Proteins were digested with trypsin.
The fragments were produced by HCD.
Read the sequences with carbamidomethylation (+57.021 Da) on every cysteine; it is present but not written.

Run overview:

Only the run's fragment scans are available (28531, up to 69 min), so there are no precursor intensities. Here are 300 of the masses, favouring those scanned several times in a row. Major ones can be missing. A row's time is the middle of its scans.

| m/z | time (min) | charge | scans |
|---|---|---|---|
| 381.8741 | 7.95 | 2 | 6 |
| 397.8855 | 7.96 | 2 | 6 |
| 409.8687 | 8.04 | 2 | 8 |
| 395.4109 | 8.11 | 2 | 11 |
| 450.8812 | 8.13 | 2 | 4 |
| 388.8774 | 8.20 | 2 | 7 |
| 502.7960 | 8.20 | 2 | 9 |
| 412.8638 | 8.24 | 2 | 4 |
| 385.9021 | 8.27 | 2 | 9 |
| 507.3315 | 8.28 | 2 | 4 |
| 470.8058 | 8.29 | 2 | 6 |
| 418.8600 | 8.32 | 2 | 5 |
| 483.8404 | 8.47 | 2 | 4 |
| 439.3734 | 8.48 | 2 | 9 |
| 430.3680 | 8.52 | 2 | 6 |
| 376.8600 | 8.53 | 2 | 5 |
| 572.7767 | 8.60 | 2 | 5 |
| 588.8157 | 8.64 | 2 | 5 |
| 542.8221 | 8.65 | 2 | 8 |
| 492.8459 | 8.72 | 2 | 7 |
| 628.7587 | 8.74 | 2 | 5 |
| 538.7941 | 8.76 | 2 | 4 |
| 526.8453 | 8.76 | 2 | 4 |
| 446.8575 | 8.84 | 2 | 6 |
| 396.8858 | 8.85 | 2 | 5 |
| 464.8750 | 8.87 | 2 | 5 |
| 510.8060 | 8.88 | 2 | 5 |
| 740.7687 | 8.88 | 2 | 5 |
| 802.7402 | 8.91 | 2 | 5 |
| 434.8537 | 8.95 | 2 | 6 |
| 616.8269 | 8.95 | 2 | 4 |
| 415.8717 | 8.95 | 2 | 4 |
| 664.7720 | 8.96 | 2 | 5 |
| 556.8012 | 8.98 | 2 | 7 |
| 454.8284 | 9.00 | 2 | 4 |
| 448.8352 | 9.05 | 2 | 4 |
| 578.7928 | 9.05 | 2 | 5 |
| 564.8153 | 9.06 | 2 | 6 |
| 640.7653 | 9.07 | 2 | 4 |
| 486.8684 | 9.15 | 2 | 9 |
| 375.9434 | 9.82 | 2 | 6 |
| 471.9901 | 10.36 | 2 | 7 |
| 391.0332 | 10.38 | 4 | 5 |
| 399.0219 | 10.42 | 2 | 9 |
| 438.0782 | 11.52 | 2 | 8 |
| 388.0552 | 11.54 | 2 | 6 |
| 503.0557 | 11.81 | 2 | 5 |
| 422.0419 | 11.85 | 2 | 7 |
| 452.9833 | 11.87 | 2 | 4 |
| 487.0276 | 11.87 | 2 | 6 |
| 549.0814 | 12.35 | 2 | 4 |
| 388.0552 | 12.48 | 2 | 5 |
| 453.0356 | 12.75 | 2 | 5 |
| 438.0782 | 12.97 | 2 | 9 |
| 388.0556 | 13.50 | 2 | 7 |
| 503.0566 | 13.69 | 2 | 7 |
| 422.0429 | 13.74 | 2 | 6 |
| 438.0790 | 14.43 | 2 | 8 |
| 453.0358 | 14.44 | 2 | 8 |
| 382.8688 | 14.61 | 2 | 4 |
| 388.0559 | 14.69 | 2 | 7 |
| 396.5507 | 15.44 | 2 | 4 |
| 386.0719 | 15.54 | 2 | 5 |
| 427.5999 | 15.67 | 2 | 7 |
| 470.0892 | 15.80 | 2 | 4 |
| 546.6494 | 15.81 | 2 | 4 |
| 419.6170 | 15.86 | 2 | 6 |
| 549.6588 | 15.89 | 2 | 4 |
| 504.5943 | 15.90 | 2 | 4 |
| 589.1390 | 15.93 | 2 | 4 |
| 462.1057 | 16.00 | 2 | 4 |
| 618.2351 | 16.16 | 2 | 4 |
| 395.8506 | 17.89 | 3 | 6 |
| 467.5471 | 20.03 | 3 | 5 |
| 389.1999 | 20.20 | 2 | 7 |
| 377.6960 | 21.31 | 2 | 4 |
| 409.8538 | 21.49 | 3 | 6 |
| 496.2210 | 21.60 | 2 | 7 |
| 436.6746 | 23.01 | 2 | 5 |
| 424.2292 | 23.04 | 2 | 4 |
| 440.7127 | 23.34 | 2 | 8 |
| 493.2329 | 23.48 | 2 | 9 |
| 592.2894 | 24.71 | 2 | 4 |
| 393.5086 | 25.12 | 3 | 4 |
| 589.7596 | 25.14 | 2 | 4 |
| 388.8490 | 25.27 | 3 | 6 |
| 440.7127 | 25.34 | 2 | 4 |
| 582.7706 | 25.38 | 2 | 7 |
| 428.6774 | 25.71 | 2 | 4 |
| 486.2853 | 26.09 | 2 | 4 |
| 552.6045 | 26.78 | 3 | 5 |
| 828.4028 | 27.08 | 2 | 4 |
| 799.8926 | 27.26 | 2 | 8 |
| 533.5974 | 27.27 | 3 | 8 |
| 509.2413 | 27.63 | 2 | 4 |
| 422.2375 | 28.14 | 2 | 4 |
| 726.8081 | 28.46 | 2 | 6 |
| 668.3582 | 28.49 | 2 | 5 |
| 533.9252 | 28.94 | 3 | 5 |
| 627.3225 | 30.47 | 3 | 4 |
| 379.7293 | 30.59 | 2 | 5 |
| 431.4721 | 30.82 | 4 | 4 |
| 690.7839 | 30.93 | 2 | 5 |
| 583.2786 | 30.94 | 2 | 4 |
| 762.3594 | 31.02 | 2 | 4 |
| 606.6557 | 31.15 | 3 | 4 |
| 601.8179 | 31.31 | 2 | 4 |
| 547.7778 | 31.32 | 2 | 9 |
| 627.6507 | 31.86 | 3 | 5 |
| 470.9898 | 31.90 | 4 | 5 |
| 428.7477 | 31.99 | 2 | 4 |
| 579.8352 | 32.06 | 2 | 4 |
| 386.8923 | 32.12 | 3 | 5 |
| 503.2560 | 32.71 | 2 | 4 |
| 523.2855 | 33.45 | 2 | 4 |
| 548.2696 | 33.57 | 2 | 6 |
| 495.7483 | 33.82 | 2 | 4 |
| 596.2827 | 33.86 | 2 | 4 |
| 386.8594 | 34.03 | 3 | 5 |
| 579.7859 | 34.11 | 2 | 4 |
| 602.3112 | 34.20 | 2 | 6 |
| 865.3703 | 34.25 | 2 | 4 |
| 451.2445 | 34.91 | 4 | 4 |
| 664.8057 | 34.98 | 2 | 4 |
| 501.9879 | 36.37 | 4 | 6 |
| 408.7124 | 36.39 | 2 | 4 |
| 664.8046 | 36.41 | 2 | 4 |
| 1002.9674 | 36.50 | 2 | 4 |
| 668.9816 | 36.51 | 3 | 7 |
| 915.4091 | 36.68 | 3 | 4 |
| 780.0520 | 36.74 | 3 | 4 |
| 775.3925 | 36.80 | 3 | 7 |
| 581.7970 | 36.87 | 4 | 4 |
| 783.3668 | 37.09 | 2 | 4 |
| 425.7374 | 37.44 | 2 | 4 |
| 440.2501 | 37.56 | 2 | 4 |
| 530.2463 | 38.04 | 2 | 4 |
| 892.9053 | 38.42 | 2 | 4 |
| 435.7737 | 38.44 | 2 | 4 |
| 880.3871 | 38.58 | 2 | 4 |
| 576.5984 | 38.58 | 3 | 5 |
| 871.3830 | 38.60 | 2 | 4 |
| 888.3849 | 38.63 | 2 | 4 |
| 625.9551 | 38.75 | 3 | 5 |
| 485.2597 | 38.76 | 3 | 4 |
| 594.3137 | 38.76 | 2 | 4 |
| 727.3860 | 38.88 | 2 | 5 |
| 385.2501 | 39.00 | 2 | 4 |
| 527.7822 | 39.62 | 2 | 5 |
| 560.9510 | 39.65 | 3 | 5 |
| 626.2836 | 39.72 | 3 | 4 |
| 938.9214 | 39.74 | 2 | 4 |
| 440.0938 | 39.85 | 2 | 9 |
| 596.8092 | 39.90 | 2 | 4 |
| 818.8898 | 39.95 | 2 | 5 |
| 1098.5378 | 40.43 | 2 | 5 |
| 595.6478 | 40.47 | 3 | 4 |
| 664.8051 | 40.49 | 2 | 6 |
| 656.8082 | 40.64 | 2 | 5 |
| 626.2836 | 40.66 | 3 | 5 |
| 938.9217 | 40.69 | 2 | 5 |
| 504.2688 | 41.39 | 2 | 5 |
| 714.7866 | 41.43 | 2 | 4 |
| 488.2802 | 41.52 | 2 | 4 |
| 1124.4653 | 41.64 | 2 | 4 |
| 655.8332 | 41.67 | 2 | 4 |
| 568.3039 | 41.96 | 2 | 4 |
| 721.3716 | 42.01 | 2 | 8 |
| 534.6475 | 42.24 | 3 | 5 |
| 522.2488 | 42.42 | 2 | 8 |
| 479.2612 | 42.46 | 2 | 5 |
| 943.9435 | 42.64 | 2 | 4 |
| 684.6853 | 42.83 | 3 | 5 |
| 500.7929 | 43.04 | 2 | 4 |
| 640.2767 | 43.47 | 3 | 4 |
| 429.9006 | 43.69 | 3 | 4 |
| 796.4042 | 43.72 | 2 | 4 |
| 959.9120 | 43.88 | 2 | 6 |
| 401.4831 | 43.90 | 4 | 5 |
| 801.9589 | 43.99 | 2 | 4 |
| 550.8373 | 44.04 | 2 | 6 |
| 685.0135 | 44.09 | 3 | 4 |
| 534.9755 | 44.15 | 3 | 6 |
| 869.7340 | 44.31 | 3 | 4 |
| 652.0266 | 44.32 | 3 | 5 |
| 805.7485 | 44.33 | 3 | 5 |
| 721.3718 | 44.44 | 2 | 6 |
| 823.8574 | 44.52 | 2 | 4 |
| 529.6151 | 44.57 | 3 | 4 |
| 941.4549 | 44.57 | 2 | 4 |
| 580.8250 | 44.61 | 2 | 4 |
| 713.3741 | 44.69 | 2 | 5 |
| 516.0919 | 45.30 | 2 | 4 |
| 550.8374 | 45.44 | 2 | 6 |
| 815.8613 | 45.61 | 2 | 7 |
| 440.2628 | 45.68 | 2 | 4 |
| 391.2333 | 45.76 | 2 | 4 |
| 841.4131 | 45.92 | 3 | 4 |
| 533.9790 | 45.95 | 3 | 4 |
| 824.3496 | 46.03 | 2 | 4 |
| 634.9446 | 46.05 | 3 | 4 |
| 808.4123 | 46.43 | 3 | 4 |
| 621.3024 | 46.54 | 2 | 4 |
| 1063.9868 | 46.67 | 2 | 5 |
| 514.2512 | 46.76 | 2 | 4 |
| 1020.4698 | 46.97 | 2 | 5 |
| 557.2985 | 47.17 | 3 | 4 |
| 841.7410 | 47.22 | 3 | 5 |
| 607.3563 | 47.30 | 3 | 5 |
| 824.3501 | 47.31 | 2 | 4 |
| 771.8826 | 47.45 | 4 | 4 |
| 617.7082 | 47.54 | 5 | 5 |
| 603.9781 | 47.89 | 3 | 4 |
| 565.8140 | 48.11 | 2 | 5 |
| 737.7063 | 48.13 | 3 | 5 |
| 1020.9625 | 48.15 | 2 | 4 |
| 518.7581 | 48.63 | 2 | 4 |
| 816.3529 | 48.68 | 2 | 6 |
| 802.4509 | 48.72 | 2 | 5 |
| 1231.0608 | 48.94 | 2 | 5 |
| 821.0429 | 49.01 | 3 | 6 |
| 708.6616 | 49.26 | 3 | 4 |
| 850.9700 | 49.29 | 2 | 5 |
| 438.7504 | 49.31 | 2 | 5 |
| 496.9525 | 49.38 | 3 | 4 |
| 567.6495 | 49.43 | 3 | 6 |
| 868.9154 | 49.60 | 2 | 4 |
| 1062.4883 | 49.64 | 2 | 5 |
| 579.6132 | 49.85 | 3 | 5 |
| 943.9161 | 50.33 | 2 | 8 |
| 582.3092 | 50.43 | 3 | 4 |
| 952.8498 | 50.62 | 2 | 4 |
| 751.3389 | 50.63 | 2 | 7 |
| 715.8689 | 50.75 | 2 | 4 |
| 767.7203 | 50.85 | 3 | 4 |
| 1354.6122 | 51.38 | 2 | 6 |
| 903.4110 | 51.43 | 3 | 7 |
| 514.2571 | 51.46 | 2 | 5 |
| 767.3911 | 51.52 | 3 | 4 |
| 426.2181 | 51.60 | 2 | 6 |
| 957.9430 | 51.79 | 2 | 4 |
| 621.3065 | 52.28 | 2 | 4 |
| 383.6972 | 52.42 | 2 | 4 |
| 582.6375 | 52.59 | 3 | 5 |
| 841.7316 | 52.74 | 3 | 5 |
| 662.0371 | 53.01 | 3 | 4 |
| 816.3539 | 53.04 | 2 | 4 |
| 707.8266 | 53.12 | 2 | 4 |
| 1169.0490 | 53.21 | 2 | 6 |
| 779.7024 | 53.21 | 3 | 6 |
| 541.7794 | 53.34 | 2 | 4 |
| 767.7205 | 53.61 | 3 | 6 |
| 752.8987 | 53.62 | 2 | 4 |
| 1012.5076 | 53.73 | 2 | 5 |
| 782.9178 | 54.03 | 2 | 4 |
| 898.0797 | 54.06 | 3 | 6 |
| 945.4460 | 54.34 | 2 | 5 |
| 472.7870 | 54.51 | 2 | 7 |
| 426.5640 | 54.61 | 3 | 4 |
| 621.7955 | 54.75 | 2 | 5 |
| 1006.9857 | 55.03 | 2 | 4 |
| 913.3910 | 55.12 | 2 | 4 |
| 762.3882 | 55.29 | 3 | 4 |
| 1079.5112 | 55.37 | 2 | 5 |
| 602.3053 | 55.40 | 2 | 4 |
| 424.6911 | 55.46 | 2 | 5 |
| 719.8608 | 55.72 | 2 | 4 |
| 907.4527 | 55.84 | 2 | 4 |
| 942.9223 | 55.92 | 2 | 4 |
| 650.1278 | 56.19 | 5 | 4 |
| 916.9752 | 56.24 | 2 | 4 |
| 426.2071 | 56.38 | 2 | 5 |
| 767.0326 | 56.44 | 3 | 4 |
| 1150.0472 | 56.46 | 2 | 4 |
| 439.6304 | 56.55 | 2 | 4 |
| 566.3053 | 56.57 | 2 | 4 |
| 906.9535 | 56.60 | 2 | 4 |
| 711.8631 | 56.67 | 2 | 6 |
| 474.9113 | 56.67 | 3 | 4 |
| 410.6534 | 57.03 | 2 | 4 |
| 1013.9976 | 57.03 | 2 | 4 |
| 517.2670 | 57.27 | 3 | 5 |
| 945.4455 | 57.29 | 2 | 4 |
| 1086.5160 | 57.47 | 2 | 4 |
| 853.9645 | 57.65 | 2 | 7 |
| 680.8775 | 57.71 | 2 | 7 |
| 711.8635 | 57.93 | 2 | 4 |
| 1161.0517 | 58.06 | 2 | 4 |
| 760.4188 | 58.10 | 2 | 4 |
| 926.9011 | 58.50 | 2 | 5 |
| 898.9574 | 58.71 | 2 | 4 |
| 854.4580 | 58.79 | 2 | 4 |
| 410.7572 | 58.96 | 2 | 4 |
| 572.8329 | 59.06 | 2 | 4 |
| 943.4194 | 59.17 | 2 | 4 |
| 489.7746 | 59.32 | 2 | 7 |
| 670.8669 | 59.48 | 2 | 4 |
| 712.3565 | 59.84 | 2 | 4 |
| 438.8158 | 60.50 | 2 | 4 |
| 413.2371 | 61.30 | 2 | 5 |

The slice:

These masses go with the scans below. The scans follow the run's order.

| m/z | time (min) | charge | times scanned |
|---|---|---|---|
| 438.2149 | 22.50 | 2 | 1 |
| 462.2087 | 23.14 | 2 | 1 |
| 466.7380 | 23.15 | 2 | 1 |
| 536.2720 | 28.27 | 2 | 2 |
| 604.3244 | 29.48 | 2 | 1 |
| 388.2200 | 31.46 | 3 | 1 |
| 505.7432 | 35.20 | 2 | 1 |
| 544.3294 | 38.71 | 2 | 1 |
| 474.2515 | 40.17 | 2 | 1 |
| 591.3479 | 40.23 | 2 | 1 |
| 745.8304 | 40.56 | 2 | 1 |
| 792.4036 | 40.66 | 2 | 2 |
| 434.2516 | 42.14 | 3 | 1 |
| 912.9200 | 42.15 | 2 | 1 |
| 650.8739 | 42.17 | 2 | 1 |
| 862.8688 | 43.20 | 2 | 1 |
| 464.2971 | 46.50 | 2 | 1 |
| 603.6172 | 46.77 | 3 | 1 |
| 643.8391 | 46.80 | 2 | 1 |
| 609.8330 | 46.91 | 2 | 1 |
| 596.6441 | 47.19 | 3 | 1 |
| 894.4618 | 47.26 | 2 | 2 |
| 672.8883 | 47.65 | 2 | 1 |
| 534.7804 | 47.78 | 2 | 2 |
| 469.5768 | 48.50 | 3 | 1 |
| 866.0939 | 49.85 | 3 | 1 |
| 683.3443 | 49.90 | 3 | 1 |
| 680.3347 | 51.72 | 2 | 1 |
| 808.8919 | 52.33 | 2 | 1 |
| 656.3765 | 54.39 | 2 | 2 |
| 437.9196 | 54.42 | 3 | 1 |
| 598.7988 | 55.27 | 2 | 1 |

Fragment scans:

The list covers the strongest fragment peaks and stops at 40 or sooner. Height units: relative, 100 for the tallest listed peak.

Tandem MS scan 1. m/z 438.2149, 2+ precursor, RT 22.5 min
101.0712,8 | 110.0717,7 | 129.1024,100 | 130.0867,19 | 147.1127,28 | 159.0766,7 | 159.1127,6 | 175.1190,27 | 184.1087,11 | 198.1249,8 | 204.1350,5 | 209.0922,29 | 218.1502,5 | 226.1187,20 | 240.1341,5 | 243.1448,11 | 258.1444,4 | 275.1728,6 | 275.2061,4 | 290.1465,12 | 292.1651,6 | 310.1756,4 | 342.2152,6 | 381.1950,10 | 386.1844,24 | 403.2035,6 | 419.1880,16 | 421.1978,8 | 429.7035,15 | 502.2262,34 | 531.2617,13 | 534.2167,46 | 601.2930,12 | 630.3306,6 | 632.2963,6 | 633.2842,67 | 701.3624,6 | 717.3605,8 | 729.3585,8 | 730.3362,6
Fragment matches: 175.1190 y1 | 290.1465 y2 | 419.1880 y3 | 534.2167 y4 | 633.2842 y5 | 381.1950 y6^2 | 243.1448 b2 | 342.2152 b3 | 226.1187 b2-NH3 | 429.7035 precursor-NH3^2
Candidate: NKVDEDR
P(correct): 99%

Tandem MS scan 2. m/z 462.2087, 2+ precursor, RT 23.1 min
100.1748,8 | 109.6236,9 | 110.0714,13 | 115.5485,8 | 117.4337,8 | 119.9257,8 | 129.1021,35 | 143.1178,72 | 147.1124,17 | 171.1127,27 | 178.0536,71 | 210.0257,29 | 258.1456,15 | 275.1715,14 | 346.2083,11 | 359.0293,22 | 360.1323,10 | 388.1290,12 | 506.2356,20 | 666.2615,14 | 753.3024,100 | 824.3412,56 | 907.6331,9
Fragment matches: 147.1124 y1 | 275.1715 y2 | 346.2083 y3 | 506.2356 y4 | 666.2615 y5 | 753.3024 y6 | 824.3412 y7 | 171.1127 b2 | 258.1456 b3 | 129.1021 y1-H2O | 143.1178 a2 | 360.1323 internal CAQ
Candidate: VASCCAQK
P(correct): 99%

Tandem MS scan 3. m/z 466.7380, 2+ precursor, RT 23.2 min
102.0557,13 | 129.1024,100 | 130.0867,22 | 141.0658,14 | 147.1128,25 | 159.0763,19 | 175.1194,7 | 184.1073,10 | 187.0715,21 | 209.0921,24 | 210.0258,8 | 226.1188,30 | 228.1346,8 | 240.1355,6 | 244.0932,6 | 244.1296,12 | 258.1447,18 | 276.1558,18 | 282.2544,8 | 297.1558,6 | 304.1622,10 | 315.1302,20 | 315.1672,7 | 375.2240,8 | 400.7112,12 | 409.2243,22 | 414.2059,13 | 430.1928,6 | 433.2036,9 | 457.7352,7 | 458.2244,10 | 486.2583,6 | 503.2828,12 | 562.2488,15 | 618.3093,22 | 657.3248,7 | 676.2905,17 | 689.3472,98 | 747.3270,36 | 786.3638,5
Fragment matches: 147.1128 y1 | 276.1558 y2 | 375.2240 y3 | 503.2828 y4 | 618.3093 y5 | 689.3472 y6 | 409.2243 y7^2 | 244.1296 b2 | 315.1672 b3 | 430.1928 b4 | 657.3248 b6 | 786.3638 b7 | 129.1024 y1-H2O | 130.0867 y1-NH3 | 258.1447 y2-H2O | 486.2583 y4-NH3 | 400.7112 y7-NH3^2 | 226.1188 b2-H2O | 297.1558 b3-H2O | 457.7352 precursor-H2O^2 | 458.2244 precursor-NH3^2 | 228.1346 internal QV | 244.0932 internal DQ | 315.1302 internal ADQ | 102.0557 E immonium
Candidate: DKADQVEK
P(correct): 99%
Probably mixed in: GEANEEER (2+, m/z 467.20): 175.1194 y1 | 187.0715 b2 | 304.1622 y2 | 433.2036 y3 | 562.2488 y4 | 676.2905 y5 | 747.3270 y6

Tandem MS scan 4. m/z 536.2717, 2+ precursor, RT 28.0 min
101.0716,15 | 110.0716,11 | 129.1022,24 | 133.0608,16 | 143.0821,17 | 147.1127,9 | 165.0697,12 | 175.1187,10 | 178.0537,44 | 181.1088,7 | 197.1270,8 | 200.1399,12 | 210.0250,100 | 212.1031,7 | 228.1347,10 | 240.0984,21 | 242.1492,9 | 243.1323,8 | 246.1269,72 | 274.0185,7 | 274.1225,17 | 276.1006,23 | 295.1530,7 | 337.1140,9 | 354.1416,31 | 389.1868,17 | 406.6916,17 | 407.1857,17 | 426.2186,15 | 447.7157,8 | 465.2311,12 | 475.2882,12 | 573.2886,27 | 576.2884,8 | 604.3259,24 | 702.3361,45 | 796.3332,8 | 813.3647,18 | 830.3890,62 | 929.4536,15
Fragment matches: 175.1187 y1 | 426.2186 y3 | 573.2886 y4 | 702.3361 y5 | 830.3890 y6 | 929.4536 y7 | 465.2311 y7^2 | 143.0821 b2 | 242.1492 b3 | 295.1530 y2-NH3 | 813.3647 y6-NH3 | 406.6916 y6-H2O^2 | 407.1857 y6-NH3^2 | 101.0716 Q immonium | 110.0716 H immonium
Candidate: AAVQEFNHR
P(correct): 99%

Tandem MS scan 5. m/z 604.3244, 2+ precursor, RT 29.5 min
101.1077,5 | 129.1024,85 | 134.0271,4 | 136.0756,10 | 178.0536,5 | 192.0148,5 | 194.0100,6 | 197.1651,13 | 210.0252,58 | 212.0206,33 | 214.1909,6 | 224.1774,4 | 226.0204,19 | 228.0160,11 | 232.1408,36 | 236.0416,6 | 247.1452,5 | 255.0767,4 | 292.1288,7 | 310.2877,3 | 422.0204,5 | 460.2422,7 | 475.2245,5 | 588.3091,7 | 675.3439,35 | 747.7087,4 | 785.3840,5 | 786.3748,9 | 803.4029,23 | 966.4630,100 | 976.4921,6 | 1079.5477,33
Fragment matches: 232.1408 y2 | 475.2245 y4 | 588.3091 y5 | 675.3439 y6 | 803.4029 y7 | 966.4630 y8 | 1079.5477 y9 | 785.3840 y7-H2O | 786.3748 y7-NH3 | 224.1774 b2-H2O | 101.1077 a1 | 214.1909 a2 | 292.1288 internal YQ | 136.0756 Y immonium
Candidate: KIYQSIQDGR
P(correct): 99%

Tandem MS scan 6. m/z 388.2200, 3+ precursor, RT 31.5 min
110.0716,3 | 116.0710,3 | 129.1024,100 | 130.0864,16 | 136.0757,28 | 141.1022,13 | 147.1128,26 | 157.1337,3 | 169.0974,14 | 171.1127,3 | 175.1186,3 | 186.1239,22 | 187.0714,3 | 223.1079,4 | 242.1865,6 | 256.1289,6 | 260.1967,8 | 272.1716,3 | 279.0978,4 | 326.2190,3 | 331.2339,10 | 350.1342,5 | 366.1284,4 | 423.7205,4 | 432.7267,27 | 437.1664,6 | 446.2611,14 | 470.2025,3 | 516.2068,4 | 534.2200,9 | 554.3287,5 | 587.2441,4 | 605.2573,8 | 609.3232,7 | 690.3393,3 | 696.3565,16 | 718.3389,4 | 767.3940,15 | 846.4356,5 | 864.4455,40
Fragment matches: 147.1128 y1 | 260.1967 y2 | 331.2339 y3 | 446.2611 y4 | 609.3232 y5 | 696.3565 y6 | 767.3940 y7 | 864.4455 y8 | 432.7267 y8^2 | 171.1127 b2 | 554.3287 b6 | 129.1024 y1-H2O | 130.0864 y1-NH3 | 242.1865 y2-H2O | 846.4356 y8-H2O | 423.7205 y8-H2O^2 | 141.1022 b3-H2O^2 | 169.0974 internal PA | 186.1239 internal GK | 187.0714 internal DA | 256.1289 internal PAS | 279.0978 internal YD | 350.1342 internal YDA | 366.1284 internal SYD | 437.1664 internal ASYD | 534.2200 internal PASYD | 605.2573 internal PASYDA | 136.0757 Y immonium
Candidate: LGKPASYDAIK
P(correct): 99%

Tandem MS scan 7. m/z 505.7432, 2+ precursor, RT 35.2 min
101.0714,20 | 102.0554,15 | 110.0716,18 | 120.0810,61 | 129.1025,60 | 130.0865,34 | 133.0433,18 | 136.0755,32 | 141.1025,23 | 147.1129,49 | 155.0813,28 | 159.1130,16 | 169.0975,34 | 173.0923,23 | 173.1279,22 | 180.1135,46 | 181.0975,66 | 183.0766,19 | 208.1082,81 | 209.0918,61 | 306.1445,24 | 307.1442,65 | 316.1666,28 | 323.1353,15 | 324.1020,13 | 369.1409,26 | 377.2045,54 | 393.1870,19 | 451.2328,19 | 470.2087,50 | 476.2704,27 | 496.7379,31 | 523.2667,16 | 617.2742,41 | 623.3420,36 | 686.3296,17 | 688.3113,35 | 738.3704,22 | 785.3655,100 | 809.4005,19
Fragment matches: 147.1129 y1 | 307.1442 y2 | 470.2087 y3 | 617.2742 y4 | 688.3113 y5 | 785.3655 y6 | 393.1870 y6^2 | 129.1025 y1-H2O | 130.0865 y1-NH3 | 208.1082 b2-H2O | 209.0918 b2-NH3 | 306.1445 b3-NH3 | 523.2667 b5-H2O | 686.3296 b6-H2O | 101.0714 a1 | 496.7379 precursor-H2O^2 | 141.1025 internal PA-CO | 169.0975 internal PA | 316.1666 internal PAF | 324.1020 internal YC | 120.0810 F immonium | 133.0433 C(cam) immonium | 136.0755 Y immonium
Candidate: QPPAFYCK
P(correct): 99%

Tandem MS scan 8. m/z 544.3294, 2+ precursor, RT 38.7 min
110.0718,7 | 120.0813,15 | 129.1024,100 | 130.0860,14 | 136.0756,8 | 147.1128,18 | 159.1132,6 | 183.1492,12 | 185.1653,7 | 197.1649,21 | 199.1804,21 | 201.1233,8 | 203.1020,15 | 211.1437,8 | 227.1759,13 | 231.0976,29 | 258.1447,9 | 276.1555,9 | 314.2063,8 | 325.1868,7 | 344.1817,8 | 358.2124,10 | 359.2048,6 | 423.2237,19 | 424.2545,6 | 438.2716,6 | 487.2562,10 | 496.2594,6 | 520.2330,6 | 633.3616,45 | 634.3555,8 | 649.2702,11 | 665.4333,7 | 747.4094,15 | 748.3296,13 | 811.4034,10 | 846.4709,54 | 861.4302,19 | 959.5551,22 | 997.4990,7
Fragment matches: 147.1128 y1 | 276.1555 y2 | 423.2237 y3 | 633.3616 y5 | 747.4094 y6 | 846.4709 y7 | 959.5551 y8 | 665.4333 b6 | 129.1024 y1-H2O | 130.0860 y1-NH3 | 258.1447 y2-H2O | 438.2716 b4-NH3 | 325.1868 internal NPL | 358.2124 internal PLF | 424.2545 internal IVNP | 487.2562 internal PLFE | 120.0813 F immonium
Candidate: KIVNPLFEK
P(correct): 99%

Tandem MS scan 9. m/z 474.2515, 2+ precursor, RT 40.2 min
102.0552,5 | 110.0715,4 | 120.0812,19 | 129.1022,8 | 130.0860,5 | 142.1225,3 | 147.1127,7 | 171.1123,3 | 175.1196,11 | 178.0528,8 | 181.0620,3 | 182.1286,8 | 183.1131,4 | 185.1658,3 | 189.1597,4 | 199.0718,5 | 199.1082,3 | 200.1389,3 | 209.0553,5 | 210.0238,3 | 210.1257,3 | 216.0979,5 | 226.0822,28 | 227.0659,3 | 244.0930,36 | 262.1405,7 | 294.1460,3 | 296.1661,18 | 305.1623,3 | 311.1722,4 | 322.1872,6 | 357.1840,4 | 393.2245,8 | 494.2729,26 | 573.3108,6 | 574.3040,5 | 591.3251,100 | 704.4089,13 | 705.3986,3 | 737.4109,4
Fragment matches: 175.1196 y1 | 322.1872 y2 | 393.2245 y3 | 494.2729 y4 | 591.3251 y5 | 296.1661 y5^2 | 704.4089 y6 | 244.0930 b2 | 305.1623 y2-NH3 | 573.3108 y5-H2O | 574.3040 y5-NH3 | 226.0822 b2-H2O | 227.0659 b2-NH3 | 102.0552 a1 | 216.0979 a2 | 171.1123 internal PT-CO | 199.1082 internal PT | 120.0812 F immonium
Candidate: ENLPTAFR
P(correct): 99%

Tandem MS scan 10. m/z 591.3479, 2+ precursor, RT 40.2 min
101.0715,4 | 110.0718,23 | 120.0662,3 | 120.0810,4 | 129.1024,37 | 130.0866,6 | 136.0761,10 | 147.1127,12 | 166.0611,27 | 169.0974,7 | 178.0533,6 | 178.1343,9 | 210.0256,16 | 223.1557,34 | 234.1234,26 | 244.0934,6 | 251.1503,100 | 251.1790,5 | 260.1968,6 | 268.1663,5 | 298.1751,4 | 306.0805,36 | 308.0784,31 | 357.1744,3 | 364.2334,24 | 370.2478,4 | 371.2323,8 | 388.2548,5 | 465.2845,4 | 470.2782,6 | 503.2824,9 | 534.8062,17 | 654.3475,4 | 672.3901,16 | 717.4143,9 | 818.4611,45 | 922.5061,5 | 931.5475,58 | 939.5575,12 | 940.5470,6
Fragment matches: 147.1127 y1 | 260.1968 y2 | 388.2548 y3 | 503.2824 y4 | 717.4143 y6 | 818.4611 y7 | 931.5475 y8 | 534.8062 y9^2 | 251.1503 b2 | 364.2334 b3 | 465.2845 b4 | 922.5061 b8 | 129.1024 y1-H2O | 130.0866 y1-NH3 | 370.2478 y3-H2O | 371.2323 y3-NH3 | 223.1557 a2 | 244.0934 internal DQ | 357.1744 internal IDQ | 101.0715 Q immonium | 110.0718 H immonium
Candidate: LHITTIDQLK
P(correct): 99%

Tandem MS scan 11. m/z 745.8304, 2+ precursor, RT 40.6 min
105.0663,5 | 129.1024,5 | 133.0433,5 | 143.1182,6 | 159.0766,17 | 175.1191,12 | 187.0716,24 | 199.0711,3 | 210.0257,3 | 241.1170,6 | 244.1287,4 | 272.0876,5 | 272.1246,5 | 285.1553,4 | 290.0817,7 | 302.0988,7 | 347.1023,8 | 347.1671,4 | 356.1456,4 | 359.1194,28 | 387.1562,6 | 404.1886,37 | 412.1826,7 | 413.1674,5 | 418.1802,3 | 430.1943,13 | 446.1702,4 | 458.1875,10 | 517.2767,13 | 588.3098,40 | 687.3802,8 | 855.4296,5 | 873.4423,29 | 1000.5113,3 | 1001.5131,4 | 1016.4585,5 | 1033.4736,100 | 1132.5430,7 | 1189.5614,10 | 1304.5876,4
Fragment matches: 175.1191 y1 | 347.1671 y3 | 404.1886 y4 | 517.2767 y5 | 588.3098 y6 | 687.3802 y7 | 873.4423 y9 | 1033.4736 y10 | 1132.5430 y11 | 1189.5614 y12 | 1304.5876 y13 | 187.0716 b2 | 302.0988 b3 | 359.1194 b4 | 458.1875 b5 | 855.4296 y9-H2O | 159.0766 a2 | 430.1943 a5 | 272.1246 internal DGV | 290.0817 internal CE | 347.1023 internal CEG | 446.1702 internal GVCE | 133.0433 C(cam) immonium
Candidate: DADGVCEGVAIGGDR
P(correct): 99%

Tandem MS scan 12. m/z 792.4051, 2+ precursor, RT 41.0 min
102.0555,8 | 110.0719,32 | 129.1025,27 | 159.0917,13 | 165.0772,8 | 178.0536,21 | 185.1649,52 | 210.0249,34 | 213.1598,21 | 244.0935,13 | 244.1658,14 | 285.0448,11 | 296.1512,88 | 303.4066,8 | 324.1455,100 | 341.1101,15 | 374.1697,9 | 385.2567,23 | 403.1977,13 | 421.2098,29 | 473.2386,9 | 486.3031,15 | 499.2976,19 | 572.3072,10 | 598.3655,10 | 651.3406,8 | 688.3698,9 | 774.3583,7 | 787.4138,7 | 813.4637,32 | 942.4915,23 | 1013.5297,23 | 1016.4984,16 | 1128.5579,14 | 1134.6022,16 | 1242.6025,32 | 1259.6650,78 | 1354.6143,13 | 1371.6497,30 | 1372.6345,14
Fragment matches: 385.2567 y3 | 499.2976 y4 | 598.3655 y5 | 813.4637 y7 | 942.4915 y8 | 1013.5297 y9 | 1128.5579 y10 | 1242.6025 y11 | 1371.6497 y12 | 213.1598 b2 | 1354.6143 y12-NH3 | 185.1649 a2 | 102.0555 E immonium
Candidate: VIENDAENTVNPLR
P(correct): 99%

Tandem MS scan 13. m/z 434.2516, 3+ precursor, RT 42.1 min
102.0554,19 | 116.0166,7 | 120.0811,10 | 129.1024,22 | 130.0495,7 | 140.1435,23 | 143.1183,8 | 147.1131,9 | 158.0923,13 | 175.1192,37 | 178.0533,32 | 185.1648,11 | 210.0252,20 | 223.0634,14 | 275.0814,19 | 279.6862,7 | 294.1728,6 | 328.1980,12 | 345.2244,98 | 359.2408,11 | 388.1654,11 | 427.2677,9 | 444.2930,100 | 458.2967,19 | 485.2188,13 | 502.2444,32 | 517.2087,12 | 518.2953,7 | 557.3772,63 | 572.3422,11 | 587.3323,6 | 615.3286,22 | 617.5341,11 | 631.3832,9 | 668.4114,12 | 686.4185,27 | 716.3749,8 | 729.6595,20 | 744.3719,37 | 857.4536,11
Fragment matches: 175.1192 y1 | 345.2244 y3 | 444.2930 y4 | 557.3772 y5 | 686.4185 y6 | 502.2444 b4 | 615.3286 b5 | 744.3719 b6 | 857.4536 b7 | 158.0923 y1-NH3 | 328.1980 y3-NH3 | 427.2677 y4-NH3 | 668.4114 y6-H2O | 485.2188 b4-NH3 | 587.3323 a5 | 716.3749 a6 | 275.0814 internal NC | 388.1654 internal NCL | 517.2087 internal NCLE | 102.0554 E immonium
Candidate: KVNCLEIVGLR
P(correct): 99%
Probably mixed in: LKEFIVNPTLK (3+, m/z 434.60): 147.1131 y1 | 458.2967 y4 | 518.2953 b4 | 572.3422 y5 | 631.3832 b5

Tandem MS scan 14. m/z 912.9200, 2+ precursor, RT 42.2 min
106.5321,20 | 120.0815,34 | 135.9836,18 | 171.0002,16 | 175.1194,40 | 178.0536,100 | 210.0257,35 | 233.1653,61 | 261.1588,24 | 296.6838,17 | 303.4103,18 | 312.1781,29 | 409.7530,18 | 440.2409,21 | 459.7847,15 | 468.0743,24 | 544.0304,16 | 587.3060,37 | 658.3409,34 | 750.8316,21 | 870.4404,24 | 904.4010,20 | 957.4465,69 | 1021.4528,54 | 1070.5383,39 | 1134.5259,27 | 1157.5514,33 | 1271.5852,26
Fragment matches: 175.1194 y1 | 312.1781 y2 | 440.2409 y3 | 587.3060 y4 | 658.3409 y5 | 1021.4528 y8 | 1134.5259 y9 | 261.1588 b2 | 1070.5383 y9-CH4SO | 233.1653 a2 | 904.4010 precursor-NH3^2 | 120.0815 F immonium
Candidate: IFNDNSLSM(+15.99)EAFQHR
P(correct): 99%

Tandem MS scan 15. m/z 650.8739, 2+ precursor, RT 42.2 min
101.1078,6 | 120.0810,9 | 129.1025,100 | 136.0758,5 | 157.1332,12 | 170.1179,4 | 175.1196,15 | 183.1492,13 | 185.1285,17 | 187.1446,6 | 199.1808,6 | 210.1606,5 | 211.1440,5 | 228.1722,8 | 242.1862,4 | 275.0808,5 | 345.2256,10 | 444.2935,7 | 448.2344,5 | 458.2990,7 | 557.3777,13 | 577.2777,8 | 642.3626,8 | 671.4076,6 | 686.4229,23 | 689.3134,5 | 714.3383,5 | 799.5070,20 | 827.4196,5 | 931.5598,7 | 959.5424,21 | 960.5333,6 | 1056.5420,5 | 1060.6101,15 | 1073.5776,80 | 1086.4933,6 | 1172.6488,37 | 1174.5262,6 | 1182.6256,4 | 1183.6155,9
Same neutral mass as scan 13, in a different charge state and at about the same time. Recurring here: scan 13's y1, y3, y4, y5 and y6.
Fragment matches: 175.1196 y1 | 345.2256 y3 | 444.2935 y4 | 557.3777 y5 | 686.4229 y6 | 799.5070 y7 | 959.5424 y8 | 1073.5776 y9 | 1172.6488 y10 | 228.1722 b2 | 1056.5420 y9-NH3 | 210.1606 b2-H2O | 211.1440 b2-NH3 | 101.1078 a1 | 642.3626 precursor-NH3^2 | 275.0808 internal NC
Candidate: KVNCLEIVGLR
P(correct): 99%

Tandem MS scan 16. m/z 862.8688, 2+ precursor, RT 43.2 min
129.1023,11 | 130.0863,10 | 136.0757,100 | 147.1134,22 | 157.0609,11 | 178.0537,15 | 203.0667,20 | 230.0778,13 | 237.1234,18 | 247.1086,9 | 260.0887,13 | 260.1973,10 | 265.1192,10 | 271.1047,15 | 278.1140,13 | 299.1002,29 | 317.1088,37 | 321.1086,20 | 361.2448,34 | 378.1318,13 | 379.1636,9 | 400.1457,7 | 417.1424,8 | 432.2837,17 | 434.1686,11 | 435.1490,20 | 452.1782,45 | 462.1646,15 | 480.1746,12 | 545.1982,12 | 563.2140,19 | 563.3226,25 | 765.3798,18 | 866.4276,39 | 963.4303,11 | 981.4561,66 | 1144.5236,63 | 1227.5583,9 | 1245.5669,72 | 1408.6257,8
Fragment matches: 147.1134 y1 | 260.1973 y2 | 361.2448 y3 | 432.2837 y4 | 563.3226 y5 | 765.3798 y7 | 866.4276 y8 | 981.4561 y9 | 1144.5236 y10 | 1245.5669 y11 | 1408.6257 y12 | 203.0667 b2 | 260.0887 b3 | 317.1088 b4 | 480.1746 b5 | 129.1023 y1-H2O | 130.0863 y1-NH3 | 1227.5583 y11-H2O | 299.1002 b4-H2O | 462.1646 b5-H2O | 563.2140 b6-H2O | 452.1782 a5 | 230.0778 internal DGG | 237.1234 internal YT-CO | 247.1086 internal YT-H2O | 265.1192 internal YT | 278.1140 internal GGY | 379.1636 internal GGYT | 136.0757 Y immonium
Candidate: SDGGYTYDTSDMATIK
P(correct): 99%

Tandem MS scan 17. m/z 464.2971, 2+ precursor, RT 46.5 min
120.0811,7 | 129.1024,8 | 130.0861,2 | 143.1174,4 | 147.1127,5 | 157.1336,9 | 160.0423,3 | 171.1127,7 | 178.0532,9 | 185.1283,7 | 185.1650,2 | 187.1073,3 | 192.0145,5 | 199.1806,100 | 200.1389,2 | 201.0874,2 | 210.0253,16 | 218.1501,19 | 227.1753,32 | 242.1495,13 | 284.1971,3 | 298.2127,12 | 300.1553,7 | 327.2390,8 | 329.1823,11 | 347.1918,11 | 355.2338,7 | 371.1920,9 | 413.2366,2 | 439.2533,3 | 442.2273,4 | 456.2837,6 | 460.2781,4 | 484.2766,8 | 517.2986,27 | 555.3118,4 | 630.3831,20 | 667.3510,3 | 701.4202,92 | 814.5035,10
Fragment matches: 147.1127 y1 | 218.1501 y2 | 347.1918 y3 | 460.2781 y4 | 517.2986 y5 | 630.3831 y6 | 701.4202 y7 | 814.5035 y8 | 227.1753 b2 | 298.2127 b3 | 129.1024 y1-H2O | 130.0861 y1-NH3 | 200.1389 y2-H2O | 329.1823 y3-H2O | 199.1806 a2 | 143.1174 internal LG-CO | 157.1336 internal IA-CO | 171.1127 internal LG | 185.1283 internal IA | 201.0874 internal EA | 242.1495 internal ALG | 284.1971 internal LGL | 300.1553 internal GLE | 355.2338 internal IALG | 371.1920 internal GLEA | 413.2366 internal LGLE
Candidate: LIALGLEAK
P(correct): 99%

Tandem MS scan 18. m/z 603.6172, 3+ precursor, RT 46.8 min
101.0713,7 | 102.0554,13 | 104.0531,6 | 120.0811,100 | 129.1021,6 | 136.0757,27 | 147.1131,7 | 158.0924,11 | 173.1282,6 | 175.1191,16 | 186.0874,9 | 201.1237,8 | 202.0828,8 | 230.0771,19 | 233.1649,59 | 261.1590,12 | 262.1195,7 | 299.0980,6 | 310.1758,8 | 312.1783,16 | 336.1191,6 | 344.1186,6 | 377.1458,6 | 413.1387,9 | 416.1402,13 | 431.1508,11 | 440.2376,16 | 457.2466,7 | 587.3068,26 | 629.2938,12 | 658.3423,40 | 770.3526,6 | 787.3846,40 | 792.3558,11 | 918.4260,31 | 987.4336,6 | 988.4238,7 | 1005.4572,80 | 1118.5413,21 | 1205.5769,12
Relative to scan 14, the neutral mass is about 16.00 Da lighter. Shared peaks include that scan's b2, y1, y2, y3, y4 and y5. Shifted by that mass: scan 14's y8 to 1005.4572, y9 to 1118.5413.
Fragment matches: 175.1191 y1 | 312.1783 y2 | 440.2376 y3 | 587.3068 y4 | 658.3423 y5 | 787.3846 y6 | 918.4260 y7 | 1005.4572 y8 | 1118.5413 y9 | 1205.5769 y10 | 261.1590 b2 | 158.0924 y1-NH3 | 770.3526 y6-NH3 | 988.4238 y8-NH3 | 233.1649 a2 | 173.1282 internal SL-CO | 201.1237 internal SL | 202.0828 internal NS | 230.0771 internal ND | 262.1195 internal FN | 344.1186 internal NDN | 377.1458 internal FND | 431.1508 internal NDNS | 101.0713 Q immonium | 102.0554 E immonium | 104.0531 M immonium | 120.0811 F immonium
Candidate: IFNDNSLSMEAFQHR
P(correct): 99%

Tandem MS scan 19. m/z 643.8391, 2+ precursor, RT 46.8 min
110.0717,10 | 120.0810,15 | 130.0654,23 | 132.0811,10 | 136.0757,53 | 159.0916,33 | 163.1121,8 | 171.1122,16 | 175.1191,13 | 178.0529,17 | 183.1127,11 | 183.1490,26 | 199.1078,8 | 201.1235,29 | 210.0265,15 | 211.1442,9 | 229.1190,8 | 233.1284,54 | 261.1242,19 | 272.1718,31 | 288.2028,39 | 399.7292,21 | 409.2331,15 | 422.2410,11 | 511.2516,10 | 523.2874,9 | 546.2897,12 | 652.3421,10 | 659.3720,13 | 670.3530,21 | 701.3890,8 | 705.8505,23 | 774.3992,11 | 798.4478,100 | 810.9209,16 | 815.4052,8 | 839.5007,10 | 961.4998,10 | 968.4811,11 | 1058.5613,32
Fragment matches: 175.1191 y1 | 288.2028 y2 | 701.3890 y6 | 798.4478 y7 | 399.7292 y7^2 | 961.4998 y8 | 1058.5613 y9 | 229.1190 b2 | 201.1235 a2 | 511.2516 internal PANID | 136.0757 Y immonium
Candidate: EVPYPANIDIR
P(correct): 99%

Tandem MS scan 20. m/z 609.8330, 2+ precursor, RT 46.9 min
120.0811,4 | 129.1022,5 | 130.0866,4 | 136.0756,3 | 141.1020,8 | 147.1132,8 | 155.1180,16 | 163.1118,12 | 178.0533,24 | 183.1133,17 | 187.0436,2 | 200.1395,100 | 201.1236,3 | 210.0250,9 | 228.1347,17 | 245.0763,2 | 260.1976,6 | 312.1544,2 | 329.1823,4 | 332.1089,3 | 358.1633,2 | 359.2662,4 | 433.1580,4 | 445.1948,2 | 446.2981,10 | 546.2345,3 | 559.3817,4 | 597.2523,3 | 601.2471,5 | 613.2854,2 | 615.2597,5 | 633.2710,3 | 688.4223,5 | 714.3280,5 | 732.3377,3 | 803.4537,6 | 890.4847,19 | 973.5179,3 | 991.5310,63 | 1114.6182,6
Fragment matches: 147.1132 y1 | 260.1976 y2 | 359.2662 y3 | 446.2981 y4 | 559.3817 y5 | 688.4223 y6 | 803.4537 y7 | 890.4847 y8 | 991.5310 y9 | 228.1347 b2 | 329.1823 b3 | 129.1022 y1-H2O | 130.0866 y1-NH3 | 973.5179 y9-H2O | 312.1544 b3-NH3 | 200.1395 a2 | 183.1133 internal LS-H2O | 201.1236 internal LS | 245.0763 internal DE | 332.1089 internal SDE | 358.1633 internal DEL | 433.1580 internal TSDE | 445.1948 internal SDEL
Candidate: NITSDELSVLK
P(correct): 99%

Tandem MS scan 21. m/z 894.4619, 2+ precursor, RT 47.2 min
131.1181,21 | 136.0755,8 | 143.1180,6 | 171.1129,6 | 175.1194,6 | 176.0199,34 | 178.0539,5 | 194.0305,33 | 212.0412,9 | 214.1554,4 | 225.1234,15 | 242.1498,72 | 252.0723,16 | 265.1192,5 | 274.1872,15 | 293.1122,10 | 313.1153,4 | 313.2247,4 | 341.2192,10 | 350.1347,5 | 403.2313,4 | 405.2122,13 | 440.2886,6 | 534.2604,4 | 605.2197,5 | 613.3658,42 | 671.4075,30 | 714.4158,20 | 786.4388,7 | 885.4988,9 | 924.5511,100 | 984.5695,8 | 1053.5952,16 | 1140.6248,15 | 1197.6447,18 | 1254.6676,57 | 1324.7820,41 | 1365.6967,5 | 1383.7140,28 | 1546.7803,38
Fragment matches: 175.1194 y1 | 274.1872 y2 | 403.2313 y3 | 613.3658 y5 | 714.4158 y6 | 924.5511 y8 | 1053.5952 y9 | 1140.6248 y10 | 1197.6447 y11 | 1254.6676 y12 | 1383.7140 y13 | 1546.7803 y14 | 242.1498 b2 | 405.2122 b3 | 534.2604 b4 | 1365.6967 y13-H2O | 225.1234 b2-NH3 | 214.1554 a2 | 265.1192 internal YE-CO | 293.1122 internal YE | 350.1347 internal YEG | 136.0755 Y immonium
Candidate: LQYEGGSEPITPIEVR
P(correct): 99%

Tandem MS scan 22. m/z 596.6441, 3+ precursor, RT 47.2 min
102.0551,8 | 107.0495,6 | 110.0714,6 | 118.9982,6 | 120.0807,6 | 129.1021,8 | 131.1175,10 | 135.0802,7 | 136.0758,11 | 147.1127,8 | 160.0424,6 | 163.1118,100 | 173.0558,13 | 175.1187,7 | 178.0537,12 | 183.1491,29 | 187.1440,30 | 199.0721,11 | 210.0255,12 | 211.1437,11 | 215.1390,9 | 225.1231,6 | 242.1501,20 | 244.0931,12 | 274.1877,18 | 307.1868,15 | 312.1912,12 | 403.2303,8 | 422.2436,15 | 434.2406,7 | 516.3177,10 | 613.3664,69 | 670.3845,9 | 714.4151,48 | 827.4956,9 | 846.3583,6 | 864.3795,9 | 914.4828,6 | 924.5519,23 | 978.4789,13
The same neutral mass as scan 21, at another charge and at about the same time. Recurring here: that scan's b2, y1, y2, y3, y5, y6 and y8.
Fragment matches: 175.1187 y1 | 274.1877 y2 | 403.2303 y3 | 516.3177 y4 | 613.3664 y5 | 307.1868 y5^2 | 714.4151 y6 | 827.4956 y7 | 924.5519 y8 | 242.1501 b2 | 864.3795 b8 | 225.1231 b2-NH3 | 846.3583 b8-H2O | 183.1491 internal PI-CO | 187.1440 internal IT-CO | 211.1437 internal PI | 215.1390 internal IT | 244.0931 internal EGG | 312.1912 internal PIT | 102.0551 E immonium | 136.0758 Y immonium
Candidate: LQYEGGSEPITPIEVR
P(correct): 99%

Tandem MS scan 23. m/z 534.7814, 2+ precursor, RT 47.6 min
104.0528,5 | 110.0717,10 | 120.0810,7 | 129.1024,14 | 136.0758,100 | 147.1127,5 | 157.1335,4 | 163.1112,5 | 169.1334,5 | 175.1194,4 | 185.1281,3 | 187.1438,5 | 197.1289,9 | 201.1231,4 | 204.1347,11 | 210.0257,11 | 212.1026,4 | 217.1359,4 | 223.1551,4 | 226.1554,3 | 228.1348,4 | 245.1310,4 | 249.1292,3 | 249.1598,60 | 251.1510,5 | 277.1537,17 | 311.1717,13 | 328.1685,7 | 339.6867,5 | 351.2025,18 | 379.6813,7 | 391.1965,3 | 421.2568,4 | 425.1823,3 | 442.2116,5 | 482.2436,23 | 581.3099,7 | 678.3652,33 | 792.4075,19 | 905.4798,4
Fragment matches: 147.1127 y1 | 204.1347 y2 | 351.2025 y3 | 482.2436 y4 | 581.3099 y5 | 678.3652 y6 | 339.6867 y6^2 | 792.4075 y7 | 905.4798 y8 | 277.1537 b2 | 391.1965 b3 | 129.1024 y1-H2O | 249.1598 a2 | 169.1334 internal PV-CO | 197.1289 internal PV | 212.1026 internal NP | 228.1348 internal LN | 311.1717 internal NPV | 328.1685 internal PVM | 442.2116 internal NPVM | 104.0528 M immonium | 120.0810 F immonium | 136.0758 Y immonium
Candidate: YLNPVMFGK
P(correct): 99%

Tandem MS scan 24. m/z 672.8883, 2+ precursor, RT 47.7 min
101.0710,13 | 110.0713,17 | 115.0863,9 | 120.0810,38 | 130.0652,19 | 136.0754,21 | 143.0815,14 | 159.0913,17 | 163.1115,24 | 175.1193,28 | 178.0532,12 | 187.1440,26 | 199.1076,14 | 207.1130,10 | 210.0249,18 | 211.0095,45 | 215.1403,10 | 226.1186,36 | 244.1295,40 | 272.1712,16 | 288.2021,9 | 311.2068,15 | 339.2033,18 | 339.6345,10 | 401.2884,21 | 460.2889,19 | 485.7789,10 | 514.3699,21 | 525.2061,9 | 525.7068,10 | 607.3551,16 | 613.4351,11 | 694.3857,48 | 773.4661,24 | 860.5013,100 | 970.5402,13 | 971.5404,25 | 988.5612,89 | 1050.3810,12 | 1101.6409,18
Fragment matches: 175.1193 y1 | 288.2021 y2 | 401.2884 y3 | 514.3699 y4 | 613.4351 y5 | 773.4661 y6 | 860.5013 y7 | 988.5612 y8 | 1101.6409 y9 | 143.0815 b2 | 244.1295 b3 | 970.5402 y8-H2O | 971.5404 y8-NH3 | 485.7789 y8-H2O^2 | 226.1186 b3-H2O | 339.2033 b4-H2O | 115.0863 a2 | 187.1440 internal TL-CO | 215.1403 internal TL | 101.0710 Q immonium
Candidate: AATLQSCVIIIR
P(correct): 99%

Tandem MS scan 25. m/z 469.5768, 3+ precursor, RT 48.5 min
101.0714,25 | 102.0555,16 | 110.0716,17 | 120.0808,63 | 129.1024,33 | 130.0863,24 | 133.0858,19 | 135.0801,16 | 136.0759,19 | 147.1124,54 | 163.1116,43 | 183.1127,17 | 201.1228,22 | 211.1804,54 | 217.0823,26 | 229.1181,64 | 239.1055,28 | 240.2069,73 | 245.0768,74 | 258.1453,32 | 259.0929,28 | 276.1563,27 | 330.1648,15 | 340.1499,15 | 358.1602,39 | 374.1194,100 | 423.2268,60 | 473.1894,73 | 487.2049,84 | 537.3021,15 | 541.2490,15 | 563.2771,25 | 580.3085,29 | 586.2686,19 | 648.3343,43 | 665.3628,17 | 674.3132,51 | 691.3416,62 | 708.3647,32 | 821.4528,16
Fragment matches: 147.1124 y1 | 276.1563 y2 | 423.2268 y3 | 580.3085 y4 | 708.3647 y5 | 821.4528 y6 | 229.1181 b2 | 358.1602 b3 | 487.2049 b4 | 586.2686 b5 | 129.1024 y1-H2O | 130.0863 y1-NH3 | 258.1453 y2-H2O | 563.2771 y4-NH3 | 691.3416 y5-NH3 | 340.1499 b3-H2O | 201.1228 a2 | 330.1648 a3 | 217.0823 internal DE-CO | 245.0768 internal DE | 259.0929 internal EE | 374.1194 internal DEE | 473.1894 internal DEEV | 101.0714 Q immonium | 102.0555 E immonium | 120.0808 F immonium
Candidate: IDEEVIQR(+0.98)FEK
P(correct): 90%

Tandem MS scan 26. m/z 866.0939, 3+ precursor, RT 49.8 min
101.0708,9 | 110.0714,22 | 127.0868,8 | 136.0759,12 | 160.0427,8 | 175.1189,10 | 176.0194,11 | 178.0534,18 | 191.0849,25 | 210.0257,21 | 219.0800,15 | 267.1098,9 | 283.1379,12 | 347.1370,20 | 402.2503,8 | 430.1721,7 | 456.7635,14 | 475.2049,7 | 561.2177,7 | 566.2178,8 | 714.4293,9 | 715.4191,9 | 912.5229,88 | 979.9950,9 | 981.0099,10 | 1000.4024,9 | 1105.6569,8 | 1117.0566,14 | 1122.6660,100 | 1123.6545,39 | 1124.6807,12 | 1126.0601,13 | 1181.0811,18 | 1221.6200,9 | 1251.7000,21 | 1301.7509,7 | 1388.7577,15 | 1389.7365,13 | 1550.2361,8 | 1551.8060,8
Fragment matches: 175.1189 y1 | 402.2503 y3 | 714.4293 y6 | 912.5229 y8 | 456.7635 y8^2 | 1122.6660 y10 | 1251.7000 y11 | 1388.7577 y12 | 1551.8060 y13 | 979.9950 y16^2 | 219.0800 b2 | 347.1370 b3 | 475.2049 b4 | 1105.6569 y10-NH3 | 1117.0566 y18-NH3^2 | 1181.0811 y19-NH3^2 | 283.1379 b3-CH4SO | 191.0849 a2 | 267.1098 internal HE | 430.1721 internal YHE | 101.0708 Q immonium | 110.0714 H immonium | 136.0759 Y immonium
Candidate: M(+15.99)AQQYYLMYHEPIPTAQLVQR
P(correct): 99%

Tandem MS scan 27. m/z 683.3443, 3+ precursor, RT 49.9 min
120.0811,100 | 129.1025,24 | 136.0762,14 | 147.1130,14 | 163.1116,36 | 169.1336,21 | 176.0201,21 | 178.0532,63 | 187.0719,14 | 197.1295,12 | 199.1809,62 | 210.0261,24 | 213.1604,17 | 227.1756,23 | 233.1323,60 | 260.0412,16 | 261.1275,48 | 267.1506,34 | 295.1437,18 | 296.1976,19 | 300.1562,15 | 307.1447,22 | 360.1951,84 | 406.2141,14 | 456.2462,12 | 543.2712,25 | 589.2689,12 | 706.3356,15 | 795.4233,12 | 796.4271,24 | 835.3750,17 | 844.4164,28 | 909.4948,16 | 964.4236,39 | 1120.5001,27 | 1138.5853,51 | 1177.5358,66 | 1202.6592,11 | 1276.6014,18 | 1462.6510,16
Fragment matches: 147.1130 y1 | 307.1447 y2 | 406.2141 y3 | 543.2712 y4 | 706.3356 y5 | 835.3750 y6 | 964.4236 y7 | 1120.5001 y9 | 1177.5358 y10 | 589.2689 y10^2 | 1276.6014 y11 | 1462.6510 y13 | 261.1275 b2 | 360.1951 b3 | 129.1025 y1-H2O | 197.1295 b2-CH4SO | 296.1976 b3-CH4SO | 233.1323 a2 | 187.0719 internal GE | 199.1809 internal LL-CO | 213.1604 internal LV | 227.1756 internal LL | 300.1562 internal LGE | 136.0762 Y immonium
Candidate: M(+15.99)LVLLGEVGGVEEYHVCK
P(correct): 99%

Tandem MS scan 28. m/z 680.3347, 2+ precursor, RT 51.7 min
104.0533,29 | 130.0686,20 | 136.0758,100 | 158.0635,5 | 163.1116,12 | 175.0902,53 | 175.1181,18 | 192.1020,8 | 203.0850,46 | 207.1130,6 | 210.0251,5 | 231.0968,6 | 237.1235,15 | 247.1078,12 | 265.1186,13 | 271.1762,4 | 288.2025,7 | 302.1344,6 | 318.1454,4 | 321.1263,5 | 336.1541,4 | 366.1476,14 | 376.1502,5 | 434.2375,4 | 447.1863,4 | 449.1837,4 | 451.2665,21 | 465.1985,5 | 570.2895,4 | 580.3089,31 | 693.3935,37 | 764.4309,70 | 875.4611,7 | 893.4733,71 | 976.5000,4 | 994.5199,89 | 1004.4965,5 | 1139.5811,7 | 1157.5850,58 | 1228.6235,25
Fragment matches: 175.1181 y1 | 288.2025 y2 | 451.2665 y3 | 580.3089 y4 | 693.3935 y5 | 764.4309 y6 | 893.4733 y7 | 994.5199 y8 | 1157.5850 y9 | 1228.6235 y10 | 203.0850 b2 | 366.1476 b3 | 271.1762 y2-NH3 | 434.2375 y3-NH3 | 875.4611 y7-H2O | 1139.5811 y9-H2O | 570.2895 y9-H2O^2 | 449.1837 b4-H2O | 175.0902 a2 | 231.0968 internal TE | 237.1235 internal YT-CO | 247.1078 internal YT-H2O | 265.1186 internal YT | 302.1344 internal TEA | 318.1454 internal AYT-H2O | 336.1541 internal AYT | 465.1985 internal AYTE | 104.0533 M immonium | 136.0758 Y immonium
Candidate: MAYTEAIEYLR
P(correct): 99%

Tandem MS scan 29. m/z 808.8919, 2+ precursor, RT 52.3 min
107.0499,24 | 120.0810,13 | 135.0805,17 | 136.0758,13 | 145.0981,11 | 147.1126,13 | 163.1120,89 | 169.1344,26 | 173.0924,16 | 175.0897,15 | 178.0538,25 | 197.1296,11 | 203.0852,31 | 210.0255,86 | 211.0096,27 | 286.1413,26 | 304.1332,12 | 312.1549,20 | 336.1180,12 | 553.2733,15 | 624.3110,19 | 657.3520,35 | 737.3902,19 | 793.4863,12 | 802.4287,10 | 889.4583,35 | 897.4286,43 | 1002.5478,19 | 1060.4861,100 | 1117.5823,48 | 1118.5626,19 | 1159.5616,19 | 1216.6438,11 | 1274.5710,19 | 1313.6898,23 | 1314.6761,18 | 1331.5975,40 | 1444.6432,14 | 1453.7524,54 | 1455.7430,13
Fragment matches: 553.2733 y4 | 624.3110 y5 | 737.3902 y6 | 897.4286 y7 | 1060.4861 y8 | 1159.5616 y9 | 1274.5710 y10 | 1331.5975 y11 | 173.0924 b2 | 145.0981 a2 | 286.1413 internal LGD | 136.0758 Y immonium
Candidate: ATLGDVYCIAQSYR
P(correct): 99%

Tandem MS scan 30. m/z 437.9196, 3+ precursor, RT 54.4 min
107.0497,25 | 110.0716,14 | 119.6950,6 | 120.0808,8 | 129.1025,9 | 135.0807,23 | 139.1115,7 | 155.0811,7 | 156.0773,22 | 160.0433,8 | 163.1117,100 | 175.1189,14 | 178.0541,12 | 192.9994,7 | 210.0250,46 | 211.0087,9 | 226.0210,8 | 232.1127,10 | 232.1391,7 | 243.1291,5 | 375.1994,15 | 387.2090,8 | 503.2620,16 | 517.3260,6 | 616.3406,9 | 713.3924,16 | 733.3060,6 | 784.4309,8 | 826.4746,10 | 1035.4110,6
Fragment matches: 175.1189 y1 | 375.1994 y3 | 503.2620 y4 | 616.3406 y5 | 826.4746 y7 | 387.2090 b3 | 243.1291 y4-H2O^2
Candidate: LLCVPLLQAER
P(correct): 99%

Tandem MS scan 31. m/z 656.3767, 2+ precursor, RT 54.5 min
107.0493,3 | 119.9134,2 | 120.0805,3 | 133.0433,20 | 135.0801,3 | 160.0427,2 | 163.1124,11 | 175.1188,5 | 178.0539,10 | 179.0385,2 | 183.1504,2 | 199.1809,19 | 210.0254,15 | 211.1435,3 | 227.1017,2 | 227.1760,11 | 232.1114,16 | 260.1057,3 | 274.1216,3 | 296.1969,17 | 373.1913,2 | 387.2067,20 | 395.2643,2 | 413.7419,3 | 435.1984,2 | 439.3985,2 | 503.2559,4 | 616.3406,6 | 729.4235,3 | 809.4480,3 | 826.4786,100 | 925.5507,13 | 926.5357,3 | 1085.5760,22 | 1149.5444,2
Same neutral mass as scan 30, in a different charge state and at about the same time. The peaks in common include scan 30's b3, y1, y4, y5 and y7.
Fragment matches: 175.1188 y1 | 503.2559 y4 | 616.3406 y5 | 729.4235 y6 | 826.4786 y7 | 413.7419 y7^2 | 925.5507 y8 | 1085.5760 y9 | 227.1760 b2 | 387.2067 b3 | 809.4480 y7-NH3 | 199.1809 a2 | 183.1504 internal PL-CO | 211.1435 internal PL | 232.1114 internal CV-CO | 260.1057 internal CV | 274.1216 internal LC | 373.1913 internal LCV | 133.0433 C(cam) immonium
Candidate: LLCVPLLQAER
P(correct): 99%

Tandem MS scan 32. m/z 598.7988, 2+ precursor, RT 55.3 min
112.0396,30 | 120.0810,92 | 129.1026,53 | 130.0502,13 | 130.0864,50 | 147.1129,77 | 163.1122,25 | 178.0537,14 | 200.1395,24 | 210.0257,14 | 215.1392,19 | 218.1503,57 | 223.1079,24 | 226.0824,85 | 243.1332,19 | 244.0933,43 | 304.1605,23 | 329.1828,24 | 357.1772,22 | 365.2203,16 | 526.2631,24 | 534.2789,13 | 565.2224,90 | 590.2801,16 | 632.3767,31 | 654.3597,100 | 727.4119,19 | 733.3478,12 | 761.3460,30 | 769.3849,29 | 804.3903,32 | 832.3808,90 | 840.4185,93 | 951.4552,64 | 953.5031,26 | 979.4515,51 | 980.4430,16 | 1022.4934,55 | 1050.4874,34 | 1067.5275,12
Fragment matches: -
Candidate: unknown

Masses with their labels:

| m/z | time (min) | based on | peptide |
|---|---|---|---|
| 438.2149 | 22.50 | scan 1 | NKVDEDR |
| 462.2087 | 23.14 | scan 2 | VASCCAQK |
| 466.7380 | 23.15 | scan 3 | DKADQVEK |
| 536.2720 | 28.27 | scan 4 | AAVQEFNHR |
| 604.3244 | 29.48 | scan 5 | KIYQSIQDGR |
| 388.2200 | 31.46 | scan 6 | LGKPASYDAIK |
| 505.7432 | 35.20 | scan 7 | QPPAFYCK |
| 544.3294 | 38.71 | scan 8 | KIVNPLFEK |
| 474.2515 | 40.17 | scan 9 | ENLPTAFR |
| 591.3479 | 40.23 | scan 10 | LHITTIDQLK |
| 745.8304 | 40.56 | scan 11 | DADGVCEGVAIGGDR |
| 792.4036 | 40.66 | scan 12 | VIENDAENTVNPLR |
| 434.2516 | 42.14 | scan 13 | KVNCLEIVGLR |
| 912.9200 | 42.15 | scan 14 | IFNDNSLSM(+15.99)EAFQHR |
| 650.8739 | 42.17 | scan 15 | KVNCLEIVGLR |
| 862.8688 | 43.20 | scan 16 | SDGGYTYDTSDMATIK |
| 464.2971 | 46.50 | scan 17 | LIALGLEAK |
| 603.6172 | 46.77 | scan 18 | IFNDNSLSMEAFQHR |
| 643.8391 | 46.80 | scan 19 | EVPYPANIDIR |
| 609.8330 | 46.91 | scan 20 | NITSDELSVLK |
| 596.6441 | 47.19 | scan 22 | LQYEGGSEPITPIEVR |
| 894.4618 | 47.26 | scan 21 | LQYEGGSEPITPIEVR |
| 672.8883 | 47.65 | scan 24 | AATLQSCVIIIR |
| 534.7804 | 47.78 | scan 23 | YLNPVMFGK |
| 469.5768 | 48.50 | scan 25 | IDEEVIQR(+0.98)FEK |
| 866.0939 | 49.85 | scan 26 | M(+15.99)AQQYYLMYHEPIPTAQLVQR |
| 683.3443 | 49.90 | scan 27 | M(+15.99)LVLLGEVGGVEEYHVCK |
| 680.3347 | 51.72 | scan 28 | MAYTEAIEYLR |
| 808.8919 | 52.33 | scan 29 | ATLGDVYCIAQSYR |
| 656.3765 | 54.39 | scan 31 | LLCVPLLQAER |
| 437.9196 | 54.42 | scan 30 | LLCVPLLQAER |
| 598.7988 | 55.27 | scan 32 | no label |